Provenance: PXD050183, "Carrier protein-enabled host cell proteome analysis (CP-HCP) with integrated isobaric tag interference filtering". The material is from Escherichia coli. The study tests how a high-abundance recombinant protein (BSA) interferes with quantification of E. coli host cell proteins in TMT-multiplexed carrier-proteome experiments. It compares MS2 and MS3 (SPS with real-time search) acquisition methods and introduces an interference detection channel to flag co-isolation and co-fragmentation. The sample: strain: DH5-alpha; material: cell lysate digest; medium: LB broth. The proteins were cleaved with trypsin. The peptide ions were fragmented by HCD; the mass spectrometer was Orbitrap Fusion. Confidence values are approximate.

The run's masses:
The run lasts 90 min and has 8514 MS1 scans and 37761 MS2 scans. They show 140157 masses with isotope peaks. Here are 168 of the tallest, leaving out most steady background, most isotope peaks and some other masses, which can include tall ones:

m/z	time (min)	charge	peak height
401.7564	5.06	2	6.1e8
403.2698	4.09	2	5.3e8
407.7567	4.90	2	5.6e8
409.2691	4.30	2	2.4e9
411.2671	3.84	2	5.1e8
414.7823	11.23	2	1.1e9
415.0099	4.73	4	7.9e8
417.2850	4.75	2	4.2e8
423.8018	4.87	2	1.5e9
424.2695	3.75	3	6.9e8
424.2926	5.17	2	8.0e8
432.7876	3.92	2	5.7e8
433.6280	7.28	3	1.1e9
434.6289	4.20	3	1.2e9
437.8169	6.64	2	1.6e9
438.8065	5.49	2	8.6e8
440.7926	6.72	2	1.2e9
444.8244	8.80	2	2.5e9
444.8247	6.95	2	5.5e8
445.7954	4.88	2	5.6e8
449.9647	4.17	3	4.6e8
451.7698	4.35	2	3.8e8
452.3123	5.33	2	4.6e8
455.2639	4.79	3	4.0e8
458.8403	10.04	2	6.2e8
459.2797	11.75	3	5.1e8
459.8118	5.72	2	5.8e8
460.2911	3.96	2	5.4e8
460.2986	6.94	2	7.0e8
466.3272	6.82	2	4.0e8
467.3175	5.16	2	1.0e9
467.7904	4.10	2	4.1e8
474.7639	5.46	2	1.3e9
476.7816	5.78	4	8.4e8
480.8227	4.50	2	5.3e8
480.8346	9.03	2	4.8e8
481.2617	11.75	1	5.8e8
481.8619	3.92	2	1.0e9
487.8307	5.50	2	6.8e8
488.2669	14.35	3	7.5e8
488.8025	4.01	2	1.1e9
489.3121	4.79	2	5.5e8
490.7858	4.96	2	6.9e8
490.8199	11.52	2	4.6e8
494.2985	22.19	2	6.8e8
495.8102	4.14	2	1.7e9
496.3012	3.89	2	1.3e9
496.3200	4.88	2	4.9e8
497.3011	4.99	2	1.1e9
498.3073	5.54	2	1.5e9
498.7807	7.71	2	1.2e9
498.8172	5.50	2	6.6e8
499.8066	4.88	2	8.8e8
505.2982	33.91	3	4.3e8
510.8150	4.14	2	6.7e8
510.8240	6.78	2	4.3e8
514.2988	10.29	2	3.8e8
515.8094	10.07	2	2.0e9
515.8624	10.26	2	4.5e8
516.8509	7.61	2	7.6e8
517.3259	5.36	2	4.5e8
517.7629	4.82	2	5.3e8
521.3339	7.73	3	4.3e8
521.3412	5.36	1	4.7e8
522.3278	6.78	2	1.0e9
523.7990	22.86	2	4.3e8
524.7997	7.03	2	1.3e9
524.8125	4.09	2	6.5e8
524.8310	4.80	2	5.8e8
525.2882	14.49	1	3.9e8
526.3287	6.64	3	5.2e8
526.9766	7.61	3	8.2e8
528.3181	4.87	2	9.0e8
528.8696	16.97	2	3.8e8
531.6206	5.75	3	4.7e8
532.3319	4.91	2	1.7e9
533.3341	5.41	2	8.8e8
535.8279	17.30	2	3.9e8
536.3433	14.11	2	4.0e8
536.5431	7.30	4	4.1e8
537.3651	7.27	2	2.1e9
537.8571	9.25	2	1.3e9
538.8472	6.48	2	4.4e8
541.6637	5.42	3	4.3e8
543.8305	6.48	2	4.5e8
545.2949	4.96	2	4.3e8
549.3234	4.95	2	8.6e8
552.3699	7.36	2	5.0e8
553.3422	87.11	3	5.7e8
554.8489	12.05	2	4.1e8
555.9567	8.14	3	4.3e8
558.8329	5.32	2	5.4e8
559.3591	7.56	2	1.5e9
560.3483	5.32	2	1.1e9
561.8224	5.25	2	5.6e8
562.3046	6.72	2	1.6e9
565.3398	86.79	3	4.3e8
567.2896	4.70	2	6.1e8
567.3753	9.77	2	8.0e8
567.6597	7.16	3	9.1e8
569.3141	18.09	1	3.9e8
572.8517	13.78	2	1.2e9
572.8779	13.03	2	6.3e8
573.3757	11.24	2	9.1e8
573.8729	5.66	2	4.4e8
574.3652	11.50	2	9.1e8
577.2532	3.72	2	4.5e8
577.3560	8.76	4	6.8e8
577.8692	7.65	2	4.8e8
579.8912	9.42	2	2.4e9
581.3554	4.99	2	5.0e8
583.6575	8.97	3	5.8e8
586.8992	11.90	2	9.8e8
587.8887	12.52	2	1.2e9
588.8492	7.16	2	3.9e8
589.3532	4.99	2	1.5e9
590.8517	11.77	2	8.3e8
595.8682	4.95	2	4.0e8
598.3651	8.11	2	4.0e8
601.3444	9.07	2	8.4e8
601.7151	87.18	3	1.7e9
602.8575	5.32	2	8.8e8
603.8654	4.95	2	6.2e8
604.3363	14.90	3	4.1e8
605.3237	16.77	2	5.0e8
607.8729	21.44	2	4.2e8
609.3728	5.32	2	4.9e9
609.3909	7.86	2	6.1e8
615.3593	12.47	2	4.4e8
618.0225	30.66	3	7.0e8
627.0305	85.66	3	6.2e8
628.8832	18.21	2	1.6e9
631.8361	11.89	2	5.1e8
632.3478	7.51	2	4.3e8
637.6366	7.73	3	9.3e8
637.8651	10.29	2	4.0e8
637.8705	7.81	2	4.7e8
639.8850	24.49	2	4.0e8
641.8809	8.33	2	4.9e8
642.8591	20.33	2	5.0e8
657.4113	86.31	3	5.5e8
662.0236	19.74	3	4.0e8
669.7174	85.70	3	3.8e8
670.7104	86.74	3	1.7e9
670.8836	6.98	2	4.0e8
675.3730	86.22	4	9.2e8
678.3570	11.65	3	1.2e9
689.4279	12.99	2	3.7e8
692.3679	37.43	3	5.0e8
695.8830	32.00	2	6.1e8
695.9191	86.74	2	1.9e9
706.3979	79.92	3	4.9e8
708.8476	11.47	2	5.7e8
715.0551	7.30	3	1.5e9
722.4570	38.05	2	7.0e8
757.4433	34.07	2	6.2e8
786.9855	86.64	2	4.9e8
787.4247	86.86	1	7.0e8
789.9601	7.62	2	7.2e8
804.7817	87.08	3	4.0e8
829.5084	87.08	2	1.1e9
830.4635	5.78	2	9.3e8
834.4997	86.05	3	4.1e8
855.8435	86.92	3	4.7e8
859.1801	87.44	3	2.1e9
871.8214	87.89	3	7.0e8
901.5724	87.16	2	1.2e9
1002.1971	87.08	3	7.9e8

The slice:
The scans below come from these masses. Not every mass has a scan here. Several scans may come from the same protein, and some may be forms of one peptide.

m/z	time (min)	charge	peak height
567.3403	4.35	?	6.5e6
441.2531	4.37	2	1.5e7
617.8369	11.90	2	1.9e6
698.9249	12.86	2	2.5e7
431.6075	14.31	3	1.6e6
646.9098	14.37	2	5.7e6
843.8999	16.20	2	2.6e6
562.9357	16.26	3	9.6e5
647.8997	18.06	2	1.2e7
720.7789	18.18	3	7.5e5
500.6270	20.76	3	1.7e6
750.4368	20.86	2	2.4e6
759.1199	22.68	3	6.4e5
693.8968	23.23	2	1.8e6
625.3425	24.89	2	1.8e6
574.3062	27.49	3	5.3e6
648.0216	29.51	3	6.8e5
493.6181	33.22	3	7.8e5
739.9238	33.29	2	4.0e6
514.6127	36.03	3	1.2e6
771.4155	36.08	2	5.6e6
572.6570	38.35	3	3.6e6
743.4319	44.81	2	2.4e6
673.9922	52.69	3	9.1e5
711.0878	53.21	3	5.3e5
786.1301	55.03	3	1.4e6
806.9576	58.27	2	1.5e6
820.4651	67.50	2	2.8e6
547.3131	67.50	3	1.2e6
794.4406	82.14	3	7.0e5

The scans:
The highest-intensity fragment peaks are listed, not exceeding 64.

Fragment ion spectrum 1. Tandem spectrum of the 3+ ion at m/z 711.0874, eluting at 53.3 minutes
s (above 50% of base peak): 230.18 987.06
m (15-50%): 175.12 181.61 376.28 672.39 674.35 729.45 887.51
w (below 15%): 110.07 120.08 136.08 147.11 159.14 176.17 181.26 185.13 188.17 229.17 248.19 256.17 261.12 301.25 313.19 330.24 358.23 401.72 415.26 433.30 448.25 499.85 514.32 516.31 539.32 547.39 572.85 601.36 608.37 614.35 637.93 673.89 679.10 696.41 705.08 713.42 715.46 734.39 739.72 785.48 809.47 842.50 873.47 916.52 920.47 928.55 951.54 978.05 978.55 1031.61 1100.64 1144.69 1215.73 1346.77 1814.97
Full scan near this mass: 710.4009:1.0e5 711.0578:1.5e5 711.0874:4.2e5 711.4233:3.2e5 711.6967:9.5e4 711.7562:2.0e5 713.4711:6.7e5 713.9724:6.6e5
Potential peptides:
- [TMT6plex]-QGVSALMALK[TMT6plex]PETATR, near certain, 99%
Source protein: Zinc/cadmium/lead-transporting P-type ATPase (zntA, P37617)
Assignments: 175.12 is y(1); 330.24 is a(1); 358.23 is b(1); 415.26 is b(2); 448.25 is y(4); 514.32 is b(3); 516.31 is y(7) 2+; 572.85 is y(8) 2+; 601.36 is b(4); 608.37 is y(9) 2+; 672.39 is b(5); 673.89 is y(10) 2+; 674.35 is y(6); 705.08 is p-H2O 3+; 729.45 is b(10) 2+; 785.48 is b(6); 809.47 is y(13) 2+; 842.50 is b(12) 2+; 887.51 is y(15) 2+; 916.52 is b(7); 928.55 is b(14) 2+; 1031.61 is y(7); 1100.64 is b(9); 1144.69 is y(8); 1215.73 is y(9); 1346.77 is y(10)

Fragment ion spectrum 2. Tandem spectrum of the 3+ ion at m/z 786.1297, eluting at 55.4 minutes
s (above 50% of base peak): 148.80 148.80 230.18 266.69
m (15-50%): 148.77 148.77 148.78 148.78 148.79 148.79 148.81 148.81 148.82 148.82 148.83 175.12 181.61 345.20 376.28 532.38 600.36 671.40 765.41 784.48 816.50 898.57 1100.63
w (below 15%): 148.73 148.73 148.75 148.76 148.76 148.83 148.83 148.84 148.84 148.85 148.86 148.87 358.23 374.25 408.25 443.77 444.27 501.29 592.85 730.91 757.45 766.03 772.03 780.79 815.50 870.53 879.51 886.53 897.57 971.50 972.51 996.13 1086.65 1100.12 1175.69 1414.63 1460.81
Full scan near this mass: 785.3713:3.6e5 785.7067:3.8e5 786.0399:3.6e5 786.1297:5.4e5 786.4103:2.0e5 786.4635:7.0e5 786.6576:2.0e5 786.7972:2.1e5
Potential peptides:
- [TMT6plex]-DVGVAIIGQTSSLAPADK[TMT6plex]R, near certain, 99%
Source protein: Thymidine phosphorylase (deoA, Q8XB35)
Assignments: 175.12 is y(1); 266.69 is y(2) 2+; 345.20 is b(1); 408.25 is y(5) 2+; 443.77 is y(6) 2+; 444.27 is b(2); 501.29 is b(3); 532.38 is y(2); 600.36 is b(4); 671.40 is b(5); 784.48 is b(6); 815.50 is y(5); 816.50 is y(5) iso1; 886.53 is y(6); 897.57 is b(7); 1086.65 is y(8)

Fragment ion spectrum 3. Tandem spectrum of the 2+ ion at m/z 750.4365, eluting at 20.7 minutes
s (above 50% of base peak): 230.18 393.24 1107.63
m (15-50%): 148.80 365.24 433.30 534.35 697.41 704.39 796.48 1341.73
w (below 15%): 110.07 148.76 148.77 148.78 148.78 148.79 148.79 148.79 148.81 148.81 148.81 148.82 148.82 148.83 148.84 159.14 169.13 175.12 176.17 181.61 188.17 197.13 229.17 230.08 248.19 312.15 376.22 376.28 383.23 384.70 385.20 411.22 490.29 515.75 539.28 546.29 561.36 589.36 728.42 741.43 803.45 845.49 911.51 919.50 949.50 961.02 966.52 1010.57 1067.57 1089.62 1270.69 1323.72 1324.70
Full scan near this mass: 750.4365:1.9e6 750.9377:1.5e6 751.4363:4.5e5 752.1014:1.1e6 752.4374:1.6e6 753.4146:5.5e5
Potential peptides:
- [TMT6plex]-YPVDVYTGK[TMT6plex], near certain, 99%
Source protein: Protein YiiM (yiiM, P32157)
Assignments: 169.13 is int. PV-CO; 197.13 is int. PV; 312.15 is int. PVD; 365.24 is a(1); 376.28 is y(1); 393.24 is b(1); 433.30 is y(2); 490.29 is b(2); 534.35 is y(3); 561.36 is a(3); 589.36 is b(3); 697.41 is y(4); 704.39 is b(4); 741.43 is p-H2O 2+; 796.48 is y(5); 803.45 is b(5); 911.51 is y(6); 966.52 is b(6); 1010.57 is y(7); 1067.57 is b(7); 1089.62 is y(8)-H2O; 1107.63 is y(8)

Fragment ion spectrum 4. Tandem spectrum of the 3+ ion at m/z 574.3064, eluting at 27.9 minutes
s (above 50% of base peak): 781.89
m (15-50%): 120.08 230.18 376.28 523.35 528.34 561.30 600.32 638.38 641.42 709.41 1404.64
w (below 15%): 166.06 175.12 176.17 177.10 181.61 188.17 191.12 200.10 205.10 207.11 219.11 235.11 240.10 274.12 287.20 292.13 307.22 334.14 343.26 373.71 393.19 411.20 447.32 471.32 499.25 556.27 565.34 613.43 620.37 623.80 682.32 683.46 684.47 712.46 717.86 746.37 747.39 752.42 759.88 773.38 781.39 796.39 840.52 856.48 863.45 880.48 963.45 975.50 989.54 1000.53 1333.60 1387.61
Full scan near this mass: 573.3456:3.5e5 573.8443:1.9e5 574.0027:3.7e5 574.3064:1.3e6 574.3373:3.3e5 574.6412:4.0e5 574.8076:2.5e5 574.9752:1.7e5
Potential peptides: no confident match

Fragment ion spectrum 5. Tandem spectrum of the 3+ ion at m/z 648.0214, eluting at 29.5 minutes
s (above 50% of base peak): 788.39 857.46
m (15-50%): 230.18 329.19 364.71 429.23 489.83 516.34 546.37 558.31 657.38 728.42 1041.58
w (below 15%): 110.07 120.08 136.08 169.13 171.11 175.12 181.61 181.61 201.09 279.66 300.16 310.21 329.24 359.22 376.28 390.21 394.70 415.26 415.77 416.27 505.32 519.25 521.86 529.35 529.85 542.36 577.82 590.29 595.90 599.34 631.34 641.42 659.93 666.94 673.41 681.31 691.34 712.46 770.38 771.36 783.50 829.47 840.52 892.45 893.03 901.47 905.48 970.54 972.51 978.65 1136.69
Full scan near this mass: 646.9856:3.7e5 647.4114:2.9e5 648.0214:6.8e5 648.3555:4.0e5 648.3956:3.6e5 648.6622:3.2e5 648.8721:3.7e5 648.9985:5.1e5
Potential peptides:
- [TMT6plex]-EAQVAELAIPTAESQR, near certain, 99%
Source protein: Zinc/cadmium/lead-transporting P-type ATPase (zntA, P37617)
Assignments: 171.11 is int. VA; 175.12 is y(1); 201.09 is int. AE; 300.16 is int. VAE; 390.21 is y(3); 394.70 is y(7) 2+; 519.25 is y(4); 558.31 is b(3); 590.29 is y(5); 657.38 is b(4); 691.34 is y(6); 728.42 is b(5); 770.38 is y(7)-H2O; 771.36 is y(7)-NH3; 788.39 is y(7); 857.46 is b(6); 901.47 is y(8); 970.54 is b(7); 972.51 is y(9); 1041.58 is b(8)

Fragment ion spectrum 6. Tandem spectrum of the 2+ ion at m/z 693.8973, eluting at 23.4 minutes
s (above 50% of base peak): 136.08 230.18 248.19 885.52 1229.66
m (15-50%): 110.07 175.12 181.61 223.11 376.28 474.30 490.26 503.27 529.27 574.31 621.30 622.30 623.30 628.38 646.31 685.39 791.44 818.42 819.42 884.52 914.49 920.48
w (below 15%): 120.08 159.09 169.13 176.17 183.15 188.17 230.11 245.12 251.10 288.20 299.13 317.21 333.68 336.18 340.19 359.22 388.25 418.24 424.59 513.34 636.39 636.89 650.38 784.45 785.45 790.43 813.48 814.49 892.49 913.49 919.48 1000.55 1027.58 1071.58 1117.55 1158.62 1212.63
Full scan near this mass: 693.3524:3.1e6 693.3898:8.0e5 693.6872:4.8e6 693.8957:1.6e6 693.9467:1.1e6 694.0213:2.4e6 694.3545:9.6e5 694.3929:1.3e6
Potential peptides:
- [TMT6plex]-SADAPLELVSR, near certain, 99%
Source protein: Protein YiiM (yiiM, P32157)
Assignments: 175.12 is y(1); 245.12 is y(2)-NH3; 317.21 is b(1); 388.25 is b(2); 474.30 is y(4); 503.27 is b(3); 574.31 is b(4); 685.39 is p-NH3 2+; 784.45 is b(6); 813.48 is y(7); 884.52 is y(8); 913.49 is b(7)

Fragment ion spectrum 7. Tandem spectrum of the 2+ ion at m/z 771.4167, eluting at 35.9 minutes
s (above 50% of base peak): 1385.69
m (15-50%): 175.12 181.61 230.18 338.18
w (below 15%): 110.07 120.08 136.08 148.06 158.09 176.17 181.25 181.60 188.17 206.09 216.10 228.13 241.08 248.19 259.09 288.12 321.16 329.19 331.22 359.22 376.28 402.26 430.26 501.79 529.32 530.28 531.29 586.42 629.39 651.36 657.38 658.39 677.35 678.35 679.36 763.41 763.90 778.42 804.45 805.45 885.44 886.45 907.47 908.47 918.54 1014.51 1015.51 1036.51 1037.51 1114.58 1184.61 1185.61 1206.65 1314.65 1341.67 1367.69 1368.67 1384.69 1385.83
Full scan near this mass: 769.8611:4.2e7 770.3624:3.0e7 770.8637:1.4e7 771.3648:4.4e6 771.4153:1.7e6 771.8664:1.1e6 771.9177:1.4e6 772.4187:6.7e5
Potential peptides:
- [TMT6plex]-EAVQFLTGEYR, near certain, 99%
Source protein: Thymidine phosphorylase (deoA, Q8XB35)
Assignments: 120.08 is imm. F; 136.08 is imm. Y; 158.09 is y(1)-NH3; 175.12 is y(1); 288.12 is int. TGE; 321.16 is y(2)-NH3; 331.22 is a(1); 338.18 is y(2); 359.22 is b(1); 402.26 is a(2); 430.26 is b(2); 529.32 is b(3); 629.39 is a(4); 657.38 is b(4); 804.45 is b(5); 885.44 is y(7); 1367.69 is b(10)

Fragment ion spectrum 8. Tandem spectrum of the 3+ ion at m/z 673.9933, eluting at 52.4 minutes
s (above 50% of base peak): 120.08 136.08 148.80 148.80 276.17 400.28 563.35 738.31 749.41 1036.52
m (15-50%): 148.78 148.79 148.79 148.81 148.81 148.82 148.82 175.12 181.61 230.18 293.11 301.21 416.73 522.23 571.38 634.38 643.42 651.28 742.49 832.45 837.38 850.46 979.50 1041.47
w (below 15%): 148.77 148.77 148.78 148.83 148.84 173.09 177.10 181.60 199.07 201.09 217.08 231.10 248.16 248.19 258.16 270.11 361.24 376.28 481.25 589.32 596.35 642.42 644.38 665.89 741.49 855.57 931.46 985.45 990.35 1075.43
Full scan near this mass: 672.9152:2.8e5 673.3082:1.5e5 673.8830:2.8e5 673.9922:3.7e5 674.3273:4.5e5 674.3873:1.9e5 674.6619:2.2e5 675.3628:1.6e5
Potential peptides:
- [TMT6plex]-AVYADTEGFVSEMDTR, near certain, 99%
Source protein: Thymidine phosphorylase (deoA, Q8XB35)
Assignments: 120.08 is imm. F; 136.08 is imm. Y; 175.12 is y(1); 199.07 is int. DT-H2O; 217.08 is int. DT; 231.10 is int. TE; 258.16 is y(2)-H2O; 276.17 is y(2); 301.21 is b(1); 400.28 is b(2); 522.23 is y(4); 563.35 is b(3); 634.38 is b(4); 651.28 is y(5); 738.31 is y(6); 749.41 is b(5); 832.45 is b(6)-H2O; 837.38 is y(7); 850.46 is b(6); 979.50 is b(7); 1036.52 is b(8); 1041.47 is y(9)

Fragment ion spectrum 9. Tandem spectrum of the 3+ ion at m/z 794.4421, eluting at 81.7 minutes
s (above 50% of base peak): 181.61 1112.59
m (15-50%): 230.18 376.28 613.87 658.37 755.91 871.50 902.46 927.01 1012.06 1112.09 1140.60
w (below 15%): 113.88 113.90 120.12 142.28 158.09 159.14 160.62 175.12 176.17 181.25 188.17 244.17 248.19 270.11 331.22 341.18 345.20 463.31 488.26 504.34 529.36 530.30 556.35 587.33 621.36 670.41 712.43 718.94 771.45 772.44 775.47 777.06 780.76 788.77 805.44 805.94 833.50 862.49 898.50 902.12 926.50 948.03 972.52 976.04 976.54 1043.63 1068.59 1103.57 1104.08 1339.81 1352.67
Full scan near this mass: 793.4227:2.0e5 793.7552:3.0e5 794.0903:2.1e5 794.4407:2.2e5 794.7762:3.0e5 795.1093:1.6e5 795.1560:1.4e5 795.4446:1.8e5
Potential peptides:
- [TMT6plex]-EEVAINSLRPGDVIEVAAGGR, near certain, 99%
Source protein: Zinc/cadmium/lead-transporting P-type ATPase (zntA, P37617)
Assignments: 158.09 is y(1)-NH3; 175.12 is y(1); 270.11 is int. PGD; 331.22 is a(1); 488.26 is b(2); 530.30 is y(6); 587.33 is b(3); 621.36 is b(9) 2+; 658.37 is b(4); 755.91 is b(12) 2+; 771.45 is b(5); 772.44 is y(8); 788.77 is p-NH3 3+; 805.44 is b(13) 2+; 805.94 is y(16) 2+; 862.49 is y(17) 2+; 871.50 is y(9); 926.50 is b(15) 2+; 972.52 is b(7); 976.04 is b(16) 2+; 976.54 is b(16) 2+ iso1; 1012.06 is y(20) 2+; 1068.59 is b(8)-NH3; 1104.08 is b(20) 2+; 1140.60 is y(12)

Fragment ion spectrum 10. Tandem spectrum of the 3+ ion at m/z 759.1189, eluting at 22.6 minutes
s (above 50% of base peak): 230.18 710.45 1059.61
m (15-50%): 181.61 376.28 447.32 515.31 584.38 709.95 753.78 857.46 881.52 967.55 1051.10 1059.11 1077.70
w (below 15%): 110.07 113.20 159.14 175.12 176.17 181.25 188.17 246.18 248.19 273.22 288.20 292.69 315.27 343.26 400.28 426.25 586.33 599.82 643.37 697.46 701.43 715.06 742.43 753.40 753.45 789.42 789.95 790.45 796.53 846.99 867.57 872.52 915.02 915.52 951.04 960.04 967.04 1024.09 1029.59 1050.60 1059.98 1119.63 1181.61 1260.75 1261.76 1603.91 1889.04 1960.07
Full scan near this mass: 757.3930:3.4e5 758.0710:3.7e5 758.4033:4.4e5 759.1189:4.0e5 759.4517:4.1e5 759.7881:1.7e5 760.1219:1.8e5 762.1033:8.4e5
Potential peptides:
- [TMT6plex]-LGDQVDGQRPLAVIHAK[TMT6plex], near certain, 99%
Source protein: Thymidine phosphorylase (deoA, Q8XB35)
Assignments: 110.07 is imm. H; 292.69 is y(3) 2+; 315.27 is a(1); 343.26 is b(1); 376.28 is y(1); 400.28 is b(2); 447.32 is y(2); 515.31 is b(3); 584.38 is y(3); 599.82 is b(9) 2+; 643.37 is b(4); 697.46 is y(4); 701.43 is y(11)-NH3 2+; 709.95 is y(11) 2+; 710.45 is y(11) 2+ iso1; 742.43 is b(5); 753.45 is p-NH3 3+; 789.95 is b(13) 2+; 796.53 is y(5); 857.46 is b(6); 867.57 is y(6); 872.52 is y(14)-NH3 2+; 915.02 is b(15) 2+; 915.52 is b(15) 2+ iso1; 967.04 is y(16) 2+; 1077.70 is y(8); 1181.61 is b(9)-NH3

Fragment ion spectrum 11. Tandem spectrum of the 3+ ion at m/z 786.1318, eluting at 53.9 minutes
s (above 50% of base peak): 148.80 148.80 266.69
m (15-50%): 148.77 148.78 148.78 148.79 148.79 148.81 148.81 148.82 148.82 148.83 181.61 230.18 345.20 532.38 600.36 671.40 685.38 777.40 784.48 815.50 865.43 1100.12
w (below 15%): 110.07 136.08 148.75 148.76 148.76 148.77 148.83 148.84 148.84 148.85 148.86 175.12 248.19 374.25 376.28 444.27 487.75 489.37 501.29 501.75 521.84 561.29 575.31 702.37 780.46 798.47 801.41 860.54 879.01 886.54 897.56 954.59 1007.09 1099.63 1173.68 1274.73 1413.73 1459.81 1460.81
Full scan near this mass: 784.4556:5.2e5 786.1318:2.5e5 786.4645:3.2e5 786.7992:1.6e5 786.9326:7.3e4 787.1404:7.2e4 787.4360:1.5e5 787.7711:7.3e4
The same precursor as scan 2, but 2 min earlier. Shared peaks include scan 2's b(5), b(6), b(7), y(1), y(2), y(2) 2+, y(5) and y(6).
Potential peptides:
- [TMT6plex]-DVGVAIIGQTSSLAPADK[TMT6plex]R, near certain, 99%
Source protein: Thymidine phosphorylase (deoA, Q8XB35)
Assignments: 175.12 is y(1); 266.69 is y(2) 2+; 345.20 is b(1); 444.27 is b(2); 501.29 is b(3); 532.38 is y(2); 600.36 is b(4); 671.40 is b(5); 780.46 is p-NH3 3+; 784.48 is b(6); 798.47 is y(5)-NH3; 815.50 is y(5); 879.01 is y(15) 2+; 886.54 is y(6); 897.56 is b(7); 954.59 is b(8); 1173.68 is y(9); 1274.73 is y(10); 1459.81 is y(12); 1460.81 is y(12) iso1

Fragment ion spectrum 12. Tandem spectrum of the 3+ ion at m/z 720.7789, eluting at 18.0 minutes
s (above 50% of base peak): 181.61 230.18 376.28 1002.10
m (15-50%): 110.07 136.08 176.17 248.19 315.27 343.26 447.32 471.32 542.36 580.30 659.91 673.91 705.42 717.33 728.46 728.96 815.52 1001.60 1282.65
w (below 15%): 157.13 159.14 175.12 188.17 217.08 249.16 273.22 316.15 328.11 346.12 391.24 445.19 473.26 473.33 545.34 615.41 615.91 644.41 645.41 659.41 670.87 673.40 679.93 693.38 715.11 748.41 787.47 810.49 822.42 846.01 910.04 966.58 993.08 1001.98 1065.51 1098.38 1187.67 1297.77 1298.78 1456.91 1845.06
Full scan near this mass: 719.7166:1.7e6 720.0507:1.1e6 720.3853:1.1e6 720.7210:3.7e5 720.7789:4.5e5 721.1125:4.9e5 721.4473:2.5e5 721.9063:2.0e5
Potential peptides:
- [TMT6plex]-IQAYPEGK[TMT6plex]PSAIAK[TMT6plex], near certain, 99%
Source protein: Protein YiiM (yiiM, P32157)
Assignments: 136.08 is imm. Y; 315.27 is a(1); 343.26 is b(1); 376.28 is y(1); 447.32 is y(2); 471.32 is b(2); 542.36 is b(3); 615.41 is y(8) 2+; 615.91 is y(8) 2+ iso1; 673.40 is b(8) 2+; 679.93 is y(9) 2+; 705.42 is b(4); 715.11 is p-NH3 3+; 728.46 is y(10) 2+; 728.96 is y(10) 2+ iso1; 815.52 is y(6)

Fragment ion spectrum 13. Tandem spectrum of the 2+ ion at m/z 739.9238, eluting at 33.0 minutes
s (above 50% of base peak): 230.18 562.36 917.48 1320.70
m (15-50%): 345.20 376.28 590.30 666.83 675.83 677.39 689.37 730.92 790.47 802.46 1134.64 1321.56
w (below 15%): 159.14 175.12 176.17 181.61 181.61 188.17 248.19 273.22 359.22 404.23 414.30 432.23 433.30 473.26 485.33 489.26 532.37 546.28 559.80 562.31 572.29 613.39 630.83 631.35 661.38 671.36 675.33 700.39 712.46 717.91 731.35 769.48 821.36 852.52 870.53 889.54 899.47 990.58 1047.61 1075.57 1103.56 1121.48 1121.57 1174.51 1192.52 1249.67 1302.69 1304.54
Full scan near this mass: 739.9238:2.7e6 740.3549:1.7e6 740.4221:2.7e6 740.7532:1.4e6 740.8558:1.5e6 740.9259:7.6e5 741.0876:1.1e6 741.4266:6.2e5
Potential peptides:
- [TMT6plex]-DSGTVLDWK[TMT6plex], near certain, 99%
Source protein: Thymidine phosphorylase (deoA, Q8XB35)
Assignments: 345.20 is b(1); 376.28 is y(1); 404.23 is a(2); 432.23 is b(2); 489.26 is b(3); 562.31 is a(4); 562.36 is y(2); 572.29 is b(4)-H2O; 590.30 is b(4); 661.38 is a(5); 671.36 is b(5)-H2O; 677.39 is y(3); 689.37 is b(5); 730.92 is p-H2O 2+; 790.47 is y(4); 802.46 is b(6); 889.54 is y(5); 899.47 is b(7)-H2O; 917.48 is b(7); 990.58 is y(6); 1047.61 is y(7); 1075.57 is a(8); 1103.56 is b(8); 1134.64 is y(8)
Likely co-fragmented peptide: [TMT6plex]-AIAQVGTISANSDETVGK[TMT6plex]/3 at m/z 740.42, with 414.30 is b(2); 433.30 is y(2); 485.33 is b(3); 532.37 is y(3); 613.39 is b(4); 712.46 is b(5); 769.48 is b(6); 870.53 is b(7)

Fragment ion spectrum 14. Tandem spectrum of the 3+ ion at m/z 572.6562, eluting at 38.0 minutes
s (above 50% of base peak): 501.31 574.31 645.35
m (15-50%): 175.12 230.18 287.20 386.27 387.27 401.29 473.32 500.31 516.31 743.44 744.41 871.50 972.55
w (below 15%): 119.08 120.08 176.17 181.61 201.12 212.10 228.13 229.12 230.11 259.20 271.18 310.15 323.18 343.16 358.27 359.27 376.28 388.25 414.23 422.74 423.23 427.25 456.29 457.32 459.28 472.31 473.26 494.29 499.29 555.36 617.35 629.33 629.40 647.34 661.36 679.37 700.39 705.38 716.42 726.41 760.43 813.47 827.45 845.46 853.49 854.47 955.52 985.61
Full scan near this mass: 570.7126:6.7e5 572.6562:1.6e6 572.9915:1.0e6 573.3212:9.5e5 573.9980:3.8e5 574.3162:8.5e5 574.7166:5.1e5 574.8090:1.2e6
Potential peptides:
- [TMT6plex]-GTADAVTQNLDIIR, near certain, 99%
Source protein: Glucose-1-phosphate adenylyltransferase (glgC, P0A6V3)
Assignments: 175.12 is y(1); 201.12 is int. VT; 212.10 is int. TQ-H2O; 228.13 is int. NL; 229.12 is int. LD; 230.11 is int. TQ; 271.18 is y(2)-NH3; 343.16 is int. NLD; 388.25 is b(2); 401.29 is y(3); 427.25 is y(7)-H2O 2+; 459.28 is b(3); 499.29 is y(4)-NH3; 516.31 is y(4); 574.31 is b(4); 629.33 is y(11) 2+; 629.40 is y(5); 645.35 is b(5); 726.41 is y(6)-NH3; 743.44 is y(6); 744.41 is b(6); 827.45 is b(7)-H2O; 845.46 is b(7); 853.49 is y(7)-H2O; 854.47 is y(7)-NH3; 871.50 is y(7); 955.52 is b(8)-H2O; 972.55 is y(8)

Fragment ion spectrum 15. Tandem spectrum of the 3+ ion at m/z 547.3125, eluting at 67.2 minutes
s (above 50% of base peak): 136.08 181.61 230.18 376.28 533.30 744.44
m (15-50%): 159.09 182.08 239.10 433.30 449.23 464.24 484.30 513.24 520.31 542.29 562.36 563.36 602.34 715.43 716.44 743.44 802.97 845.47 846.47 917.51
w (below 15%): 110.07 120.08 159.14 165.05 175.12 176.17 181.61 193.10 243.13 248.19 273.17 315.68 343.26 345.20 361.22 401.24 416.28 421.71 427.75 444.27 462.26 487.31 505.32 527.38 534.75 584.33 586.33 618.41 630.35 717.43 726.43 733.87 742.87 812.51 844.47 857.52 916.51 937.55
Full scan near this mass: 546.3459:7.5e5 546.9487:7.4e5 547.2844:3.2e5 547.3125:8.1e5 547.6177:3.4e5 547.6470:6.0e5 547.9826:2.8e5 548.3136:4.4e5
Potential peptides:
- [TMT6plex]-DVGTLEAYWK[TMT6plex], near certain, 99%
Source protein: Glucose-1-phosphate adenylyltransferase (glgC, P0A6V3)
Assignments: 136.08 is imm. Y; 159.09 is imm. W; 273.17 is y(2)-NH3 2+; 345.20 is b(1); 376.28 is y(1); 416.28 is a(2); 444.27 is b(2); 562.36 is y(2); 584.33 is b(4)-H2O; 602.34 is b(4); 715.43 is b(5); 844.47 is b(6)

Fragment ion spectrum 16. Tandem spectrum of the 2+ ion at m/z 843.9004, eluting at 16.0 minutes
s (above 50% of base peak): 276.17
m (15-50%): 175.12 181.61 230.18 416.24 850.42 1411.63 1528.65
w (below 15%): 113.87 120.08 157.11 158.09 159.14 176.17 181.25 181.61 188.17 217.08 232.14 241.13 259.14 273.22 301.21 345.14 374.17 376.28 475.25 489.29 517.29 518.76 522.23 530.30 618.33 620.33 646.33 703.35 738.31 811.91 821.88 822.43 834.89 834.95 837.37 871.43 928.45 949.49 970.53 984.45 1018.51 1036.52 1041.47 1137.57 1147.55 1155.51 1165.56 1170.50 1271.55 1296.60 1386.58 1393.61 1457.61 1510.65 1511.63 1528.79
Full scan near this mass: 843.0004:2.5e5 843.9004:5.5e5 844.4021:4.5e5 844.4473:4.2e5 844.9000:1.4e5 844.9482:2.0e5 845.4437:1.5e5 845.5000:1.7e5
Against scan 8, this peptide measures about 333.17 Da lighter. The peaks in common include scan 8's b(1), y(1), y(2), y(4), y(6), y(7) and y(9). Shifted by that mass: scan 8's b(5) to 416.24 (b(2) here), b(6) to 517.29 (b(3) here), b(7) to 646.33 (b(4) here), b(8) to 703.35 (b(5) here).
Potential peptides:
- [TMT6plex]-ADTEGFVSEMDTR, near certain, 99%
Source protein: Thymidine phosphorylase (deoA, Q8XB35)
Assignments: 120.08 is imm. F; 157.11 is y(1)-H2O; 158.09 is y(1)-NH3; 175.12 is y(1); 217.08 is int. DT; 259.14 is y(2)-NH3; 276.17 is y(2); 301.21 is b(1); 374.17 is y(3)-NH3; 416.24 is b(2); 489.29 is a(3); 517.29 is b(3); 522.23 is y(4); 618.33 is a(4); 646.33 is b(4); 703.35 is b(5); 738.31 is y(6); 822.43 is a(6); 834.89 is p-H2O 2+; 837.37 is y(7); 850.42 is b(6); 949.49 is b(7); 984.45 is y(8); 1018.51 is b(8)-H2O; 1036.52 is b(8); 1041.47 is y(9); 1137.57 is a(9); 1147.55 is b(9)-H2O; 1165.56 is b(9); 1170.50 is y(10); 1271.55 is y(11); 1296.60 is b(10); 1386.58 is y(12); 1393.61 is b(11)-H2O; 1411.63 is b(11)

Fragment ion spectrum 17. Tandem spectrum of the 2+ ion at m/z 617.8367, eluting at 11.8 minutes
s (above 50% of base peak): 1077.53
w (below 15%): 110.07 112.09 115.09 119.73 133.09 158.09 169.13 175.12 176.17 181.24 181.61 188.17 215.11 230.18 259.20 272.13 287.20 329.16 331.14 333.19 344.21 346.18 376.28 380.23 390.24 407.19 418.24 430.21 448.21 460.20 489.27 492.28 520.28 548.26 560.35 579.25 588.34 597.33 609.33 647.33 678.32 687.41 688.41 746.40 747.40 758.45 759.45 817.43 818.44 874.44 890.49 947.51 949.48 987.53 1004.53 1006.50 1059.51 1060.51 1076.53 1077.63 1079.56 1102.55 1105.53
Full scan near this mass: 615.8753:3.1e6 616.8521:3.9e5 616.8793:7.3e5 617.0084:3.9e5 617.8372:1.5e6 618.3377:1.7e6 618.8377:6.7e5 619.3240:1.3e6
Potential peptides:
- [TMT6plex]-GMAVVAMGGGR, near certain, 99%
Source protein: Thymidine phosphorylase (deoA, Q8XB35)
Assignments: 112.09 is imm. R-NH3; 158.09 is y(1)-NH3; 175.12 is y(1); 215.11 is y(2)-NH3; 259.20 is a(1); 272.13 is y(3)-NH3; 287.20 is b(1); 329.16 is y(4)-NH3; 346.18 is y(4); 390.24 is a(2); 418.24 is b(2); 460.20 is y(5)-NH3; 489.27 is b(3); 548.26 is y(6); 560.35 is a(4); 588.34 is b(4); 609.33 is p-NH3 2+; 647.33 is y(7); 687.41 is b(5); 746.40 is y(8); 758.45 is b(6); 817.43 is y(9)

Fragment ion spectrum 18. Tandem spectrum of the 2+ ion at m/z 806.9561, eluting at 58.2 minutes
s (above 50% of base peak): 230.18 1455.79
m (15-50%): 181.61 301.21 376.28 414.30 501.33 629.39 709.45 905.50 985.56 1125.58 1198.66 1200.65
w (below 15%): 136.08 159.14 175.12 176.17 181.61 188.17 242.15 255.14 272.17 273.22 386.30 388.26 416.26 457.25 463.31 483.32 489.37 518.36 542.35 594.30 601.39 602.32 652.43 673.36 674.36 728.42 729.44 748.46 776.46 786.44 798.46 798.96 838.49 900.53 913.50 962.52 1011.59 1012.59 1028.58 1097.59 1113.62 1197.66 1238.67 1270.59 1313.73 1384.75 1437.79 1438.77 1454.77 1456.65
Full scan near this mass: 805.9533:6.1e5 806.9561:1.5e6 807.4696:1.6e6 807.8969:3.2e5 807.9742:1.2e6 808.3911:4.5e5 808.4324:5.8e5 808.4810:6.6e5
Potential peptides:
- [TMT6plex]-WGEALIQVSQPR, very likely, 90%
Source protein: Protein YiiM (yiiM, P32157)
Assignments: 175.12 is y(1); 255.14 is y(2)-NH3; 272.17 is y(2); 388.26 is a(1); 416.26 is b(1); 602.32 is b(3); 673.36 is b(4); 786.44 is b(5); 1011.59 is y(9); 1197.66 is y(11); 1438.77 is b(11)

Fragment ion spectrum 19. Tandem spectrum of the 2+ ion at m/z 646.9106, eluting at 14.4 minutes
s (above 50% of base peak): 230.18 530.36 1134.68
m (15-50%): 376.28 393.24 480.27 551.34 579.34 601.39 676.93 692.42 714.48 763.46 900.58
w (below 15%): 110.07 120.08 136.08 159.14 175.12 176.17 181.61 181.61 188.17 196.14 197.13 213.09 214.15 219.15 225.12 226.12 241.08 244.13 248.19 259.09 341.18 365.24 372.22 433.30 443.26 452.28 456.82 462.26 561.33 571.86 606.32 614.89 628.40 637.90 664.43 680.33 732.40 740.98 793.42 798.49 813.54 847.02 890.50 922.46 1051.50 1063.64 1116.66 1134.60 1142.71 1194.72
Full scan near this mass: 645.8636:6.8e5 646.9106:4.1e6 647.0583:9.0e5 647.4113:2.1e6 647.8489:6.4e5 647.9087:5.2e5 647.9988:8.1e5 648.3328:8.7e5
Potential peptides:
- [TMT6plex]-YSVIAPGK[TMT6plex], near certain, 99%
Source protein: Protein YiiM (yiiM, P32157)
Assignments: 136.08 is imm. Y; 365.24 is a(1); 376.28 is y(1); 393.24 is b(1); 433.30 is y(2); 452.28 is a(2); 462.26 is b(2)-H2O; 480.27 is b(2); 530.36 is y(3); 551.34 is a(3); 561.33 is b(3)-H2O; 579.34 is b(3); 601.39 is y(4); 637.90 is p-H2O 2+; 664.43 is a(4); 692.42 is b(4); 714.48 is y(5); 763.46 is b(5); 813.54 is y(6); 900.58 is y(7)

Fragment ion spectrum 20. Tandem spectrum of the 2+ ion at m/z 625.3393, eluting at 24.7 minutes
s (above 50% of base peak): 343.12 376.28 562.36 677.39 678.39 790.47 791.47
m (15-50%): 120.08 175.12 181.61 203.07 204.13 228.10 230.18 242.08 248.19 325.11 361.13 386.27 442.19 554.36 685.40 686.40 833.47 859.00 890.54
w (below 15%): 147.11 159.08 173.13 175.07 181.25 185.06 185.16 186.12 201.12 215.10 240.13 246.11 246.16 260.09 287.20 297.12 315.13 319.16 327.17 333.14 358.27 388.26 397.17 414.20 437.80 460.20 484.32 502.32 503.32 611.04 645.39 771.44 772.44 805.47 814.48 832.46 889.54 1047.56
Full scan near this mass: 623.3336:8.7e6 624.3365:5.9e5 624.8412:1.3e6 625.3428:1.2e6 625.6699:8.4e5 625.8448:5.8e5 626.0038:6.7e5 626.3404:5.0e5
Compared with scan 13, the neutral mass is about 229.17 Da lighter. Recurring here: that scan's y(1), y(2), y(3), y(4) and y(5). Shifted by that mass: scan 13's b(2) to 203.07, b(3) to 260.09, b(4) to 361.13, b(5) to 460.20.
Potential peptides:
- DSGTVLDWK[TMT6plex], near certain, 99%
Source protein: Thymidine phosphorylase (deoA, Q8XB35)
Assignments: 175.07 is a(2); 185.06 is b(2)-H2O; 203.07 is b(2); 228.10 is int. SGT-H2O; 242.08 is b(3)-H2O; 246.11 is int. SGT; 260.09 is b(3); 333.14 is a(4); 343.12 is b(4)-H2O; 361.13 is b(4); 376.28 is y(1); 442.19 is b(5)-H2O; 460.20 is b(5); 562.36 is y(2); 677.39 is y(3); 790.47 is y(4); 889.54 is y(5)

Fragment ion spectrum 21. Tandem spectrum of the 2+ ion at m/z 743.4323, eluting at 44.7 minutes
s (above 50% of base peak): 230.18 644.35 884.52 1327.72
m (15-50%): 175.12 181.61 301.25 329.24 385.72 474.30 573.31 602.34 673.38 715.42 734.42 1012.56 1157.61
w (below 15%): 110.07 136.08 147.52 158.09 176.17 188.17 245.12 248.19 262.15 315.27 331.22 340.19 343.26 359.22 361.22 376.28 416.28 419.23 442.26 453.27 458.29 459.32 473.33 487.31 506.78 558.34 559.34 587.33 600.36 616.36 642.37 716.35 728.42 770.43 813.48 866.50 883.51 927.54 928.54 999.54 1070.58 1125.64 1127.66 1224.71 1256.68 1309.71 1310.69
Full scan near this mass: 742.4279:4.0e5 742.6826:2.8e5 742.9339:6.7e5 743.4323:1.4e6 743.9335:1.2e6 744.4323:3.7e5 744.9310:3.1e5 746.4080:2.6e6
Compared with scan 6, this peptide measures about 99.07 Da heavier. Recurring here: scan 6's y(1), y(4), y(7) and y(8). Shifted by that mass: that scan's b(1) to 416.28 (b(2) here), b(2) to 487.31 (b(3) here), b(3) to 602.34 (b(4) here), b(4) to 673.38 (b(5) here), b(6) to 883.51 (b(7) here).
Potential peptides:
- [TMT6plex]-VSADAPLELVSR, near certain, 99%
Source protein: Protein YiiM (yiiM, P32157)
Assignments: 158.09 is y(1)-NH3; 175.12 is y(1); 245.12 is y(2)-NH3; 262.15 is y(2); 301.25 is a(1); 329.24 is b(1); 340.19 is int. PLE; 361.22 is y(3); 416.28 is b(2); 453.27 is int. PLEL; 459.32 is a(3); 474.30 is y(4); 487.31 is b(3); 602.34 is b(4); 673.38 is b(5); 734.42 is p-H2O 2+; 770.43 is b(6); 813.48 is y(7); 866.50 is y(8)-H2O; 883.51 is b(7); 884.52 is y(8); 999.54 is y(9); 1012.56 is b(8); 1070.58 is y(10); 1125.64 is b(9); 1157.61 is y(11); 1224.71 is b(10)

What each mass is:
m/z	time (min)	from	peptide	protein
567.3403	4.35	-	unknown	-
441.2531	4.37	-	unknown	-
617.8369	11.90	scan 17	[TMT6plex]-GMAVVAMGGGR	deoA
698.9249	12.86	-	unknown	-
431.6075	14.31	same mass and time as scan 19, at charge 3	[TMT6plex]-YSVIAPGK[TMT6plex]	yiiM
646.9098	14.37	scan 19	[TMT6plex]-YSVIAPGK[TMT6plex]	yiiM
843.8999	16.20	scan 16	[TMT6plex]-ADTEGFVSEMDTR	deoA
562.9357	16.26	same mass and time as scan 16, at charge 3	[TMT6plex]-ADTEGFVSEMDTR	deoA
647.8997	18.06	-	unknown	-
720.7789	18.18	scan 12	[TMT6plex]-IQAYPEGK[TMT6plex]PSAIAK[TMT6plex]	yiiM
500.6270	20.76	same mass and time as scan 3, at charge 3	[TMT6plex]-YPVDVYTGK[TMT6plex]	yiiM
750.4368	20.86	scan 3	[TMT6plex]-YPVDVYTGK[TMT6plex]	yiiM
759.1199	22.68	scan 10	[TMT6plex]-LGDQVDGQRPLAVIHAK[TMT6plex]	deoA
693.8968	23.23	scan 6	[TMT6plex]-SADAPLELVSR	yiiM
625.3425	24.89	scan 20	DSGTVLDWK[TMT6plex]	deoA
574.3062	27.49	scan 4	unknown	-
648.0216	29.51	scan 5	[TMT6plex]-EAQVAELAIPTAESQR	zntA
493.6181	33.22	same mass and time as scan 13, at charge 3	[TMT6plex]-DSGTVLDWK[TMT6plex]	deoA
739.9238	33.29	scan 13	[TMT6plex]-DSGTVLDWK[TMT6plex]	deoA
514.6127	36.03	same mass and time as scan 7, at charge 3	[TMT6plex]-EAVQFLTGEYR	deoA
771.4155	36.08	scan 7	[TMT6plex]-EAVQFLTGEYR	deoA
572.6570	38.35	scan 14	[TMT6plex]-GTADAVTQNLDIIR	glgC
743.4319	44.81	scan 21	[TMT6plex]-VSADAPLELVSR	yiiM
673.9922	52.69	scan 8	[TMT6plex]-AVYADTEGFVSEMDTR	deoA
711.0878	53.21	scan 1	[TMT6plex]-QGVSALMALK[TMT6plex]PETATR	zntA
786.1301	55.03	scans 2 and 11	[TMT6plex]-DVGVAIIGQTSSLAPADK[TMT6plex]R	deoA
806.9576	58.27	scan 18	[TMT6plex]-WGEALIQVSQPR	yiiM
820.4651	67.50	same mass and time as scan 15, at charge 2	[TMT6plex]-DVGTLEAYWK[TMT6plex]	glgC
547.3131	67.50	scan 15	[TMT6plex]-DVGTLEAYWK[TMT6plex]	glgC
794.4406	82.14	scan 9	[TMT6plex]-EEVAINSLRPGDVIEVAAGGR	zntA

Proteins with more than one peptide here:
- Scans 1, 5 and 9: 3 peptides of Zinc/cadmium/lead-transporting P-type ATPase (zntA, P37617). These scans cover residues 226-241, 248-268 and 484-499 of its 732 residues.
- Scans 2, 7, 8, 10, 11, 13, 16, 17 and 20: 7 peptides of Thymidine phosphorylase (deoA, Q8XB35). These scans cover residues 65-73, 148-166, 258-268, 342-357, 360-370 and 389-405 of its 440 residues.
- Scans 3, 6, 12, 18, 19 and 21: 6 peptides of Protein YiiM (yiiM, P32157). These scans cover residues 3-25, 106-117 and 146-165 of its 224 residues.
- Scans 14 and 15: 2 peptides of Glucose-1-phosphate adenylyltransferase (glgC, P0A6V3). These scans cover residues 116-129 and 276-285 of its 431 residues.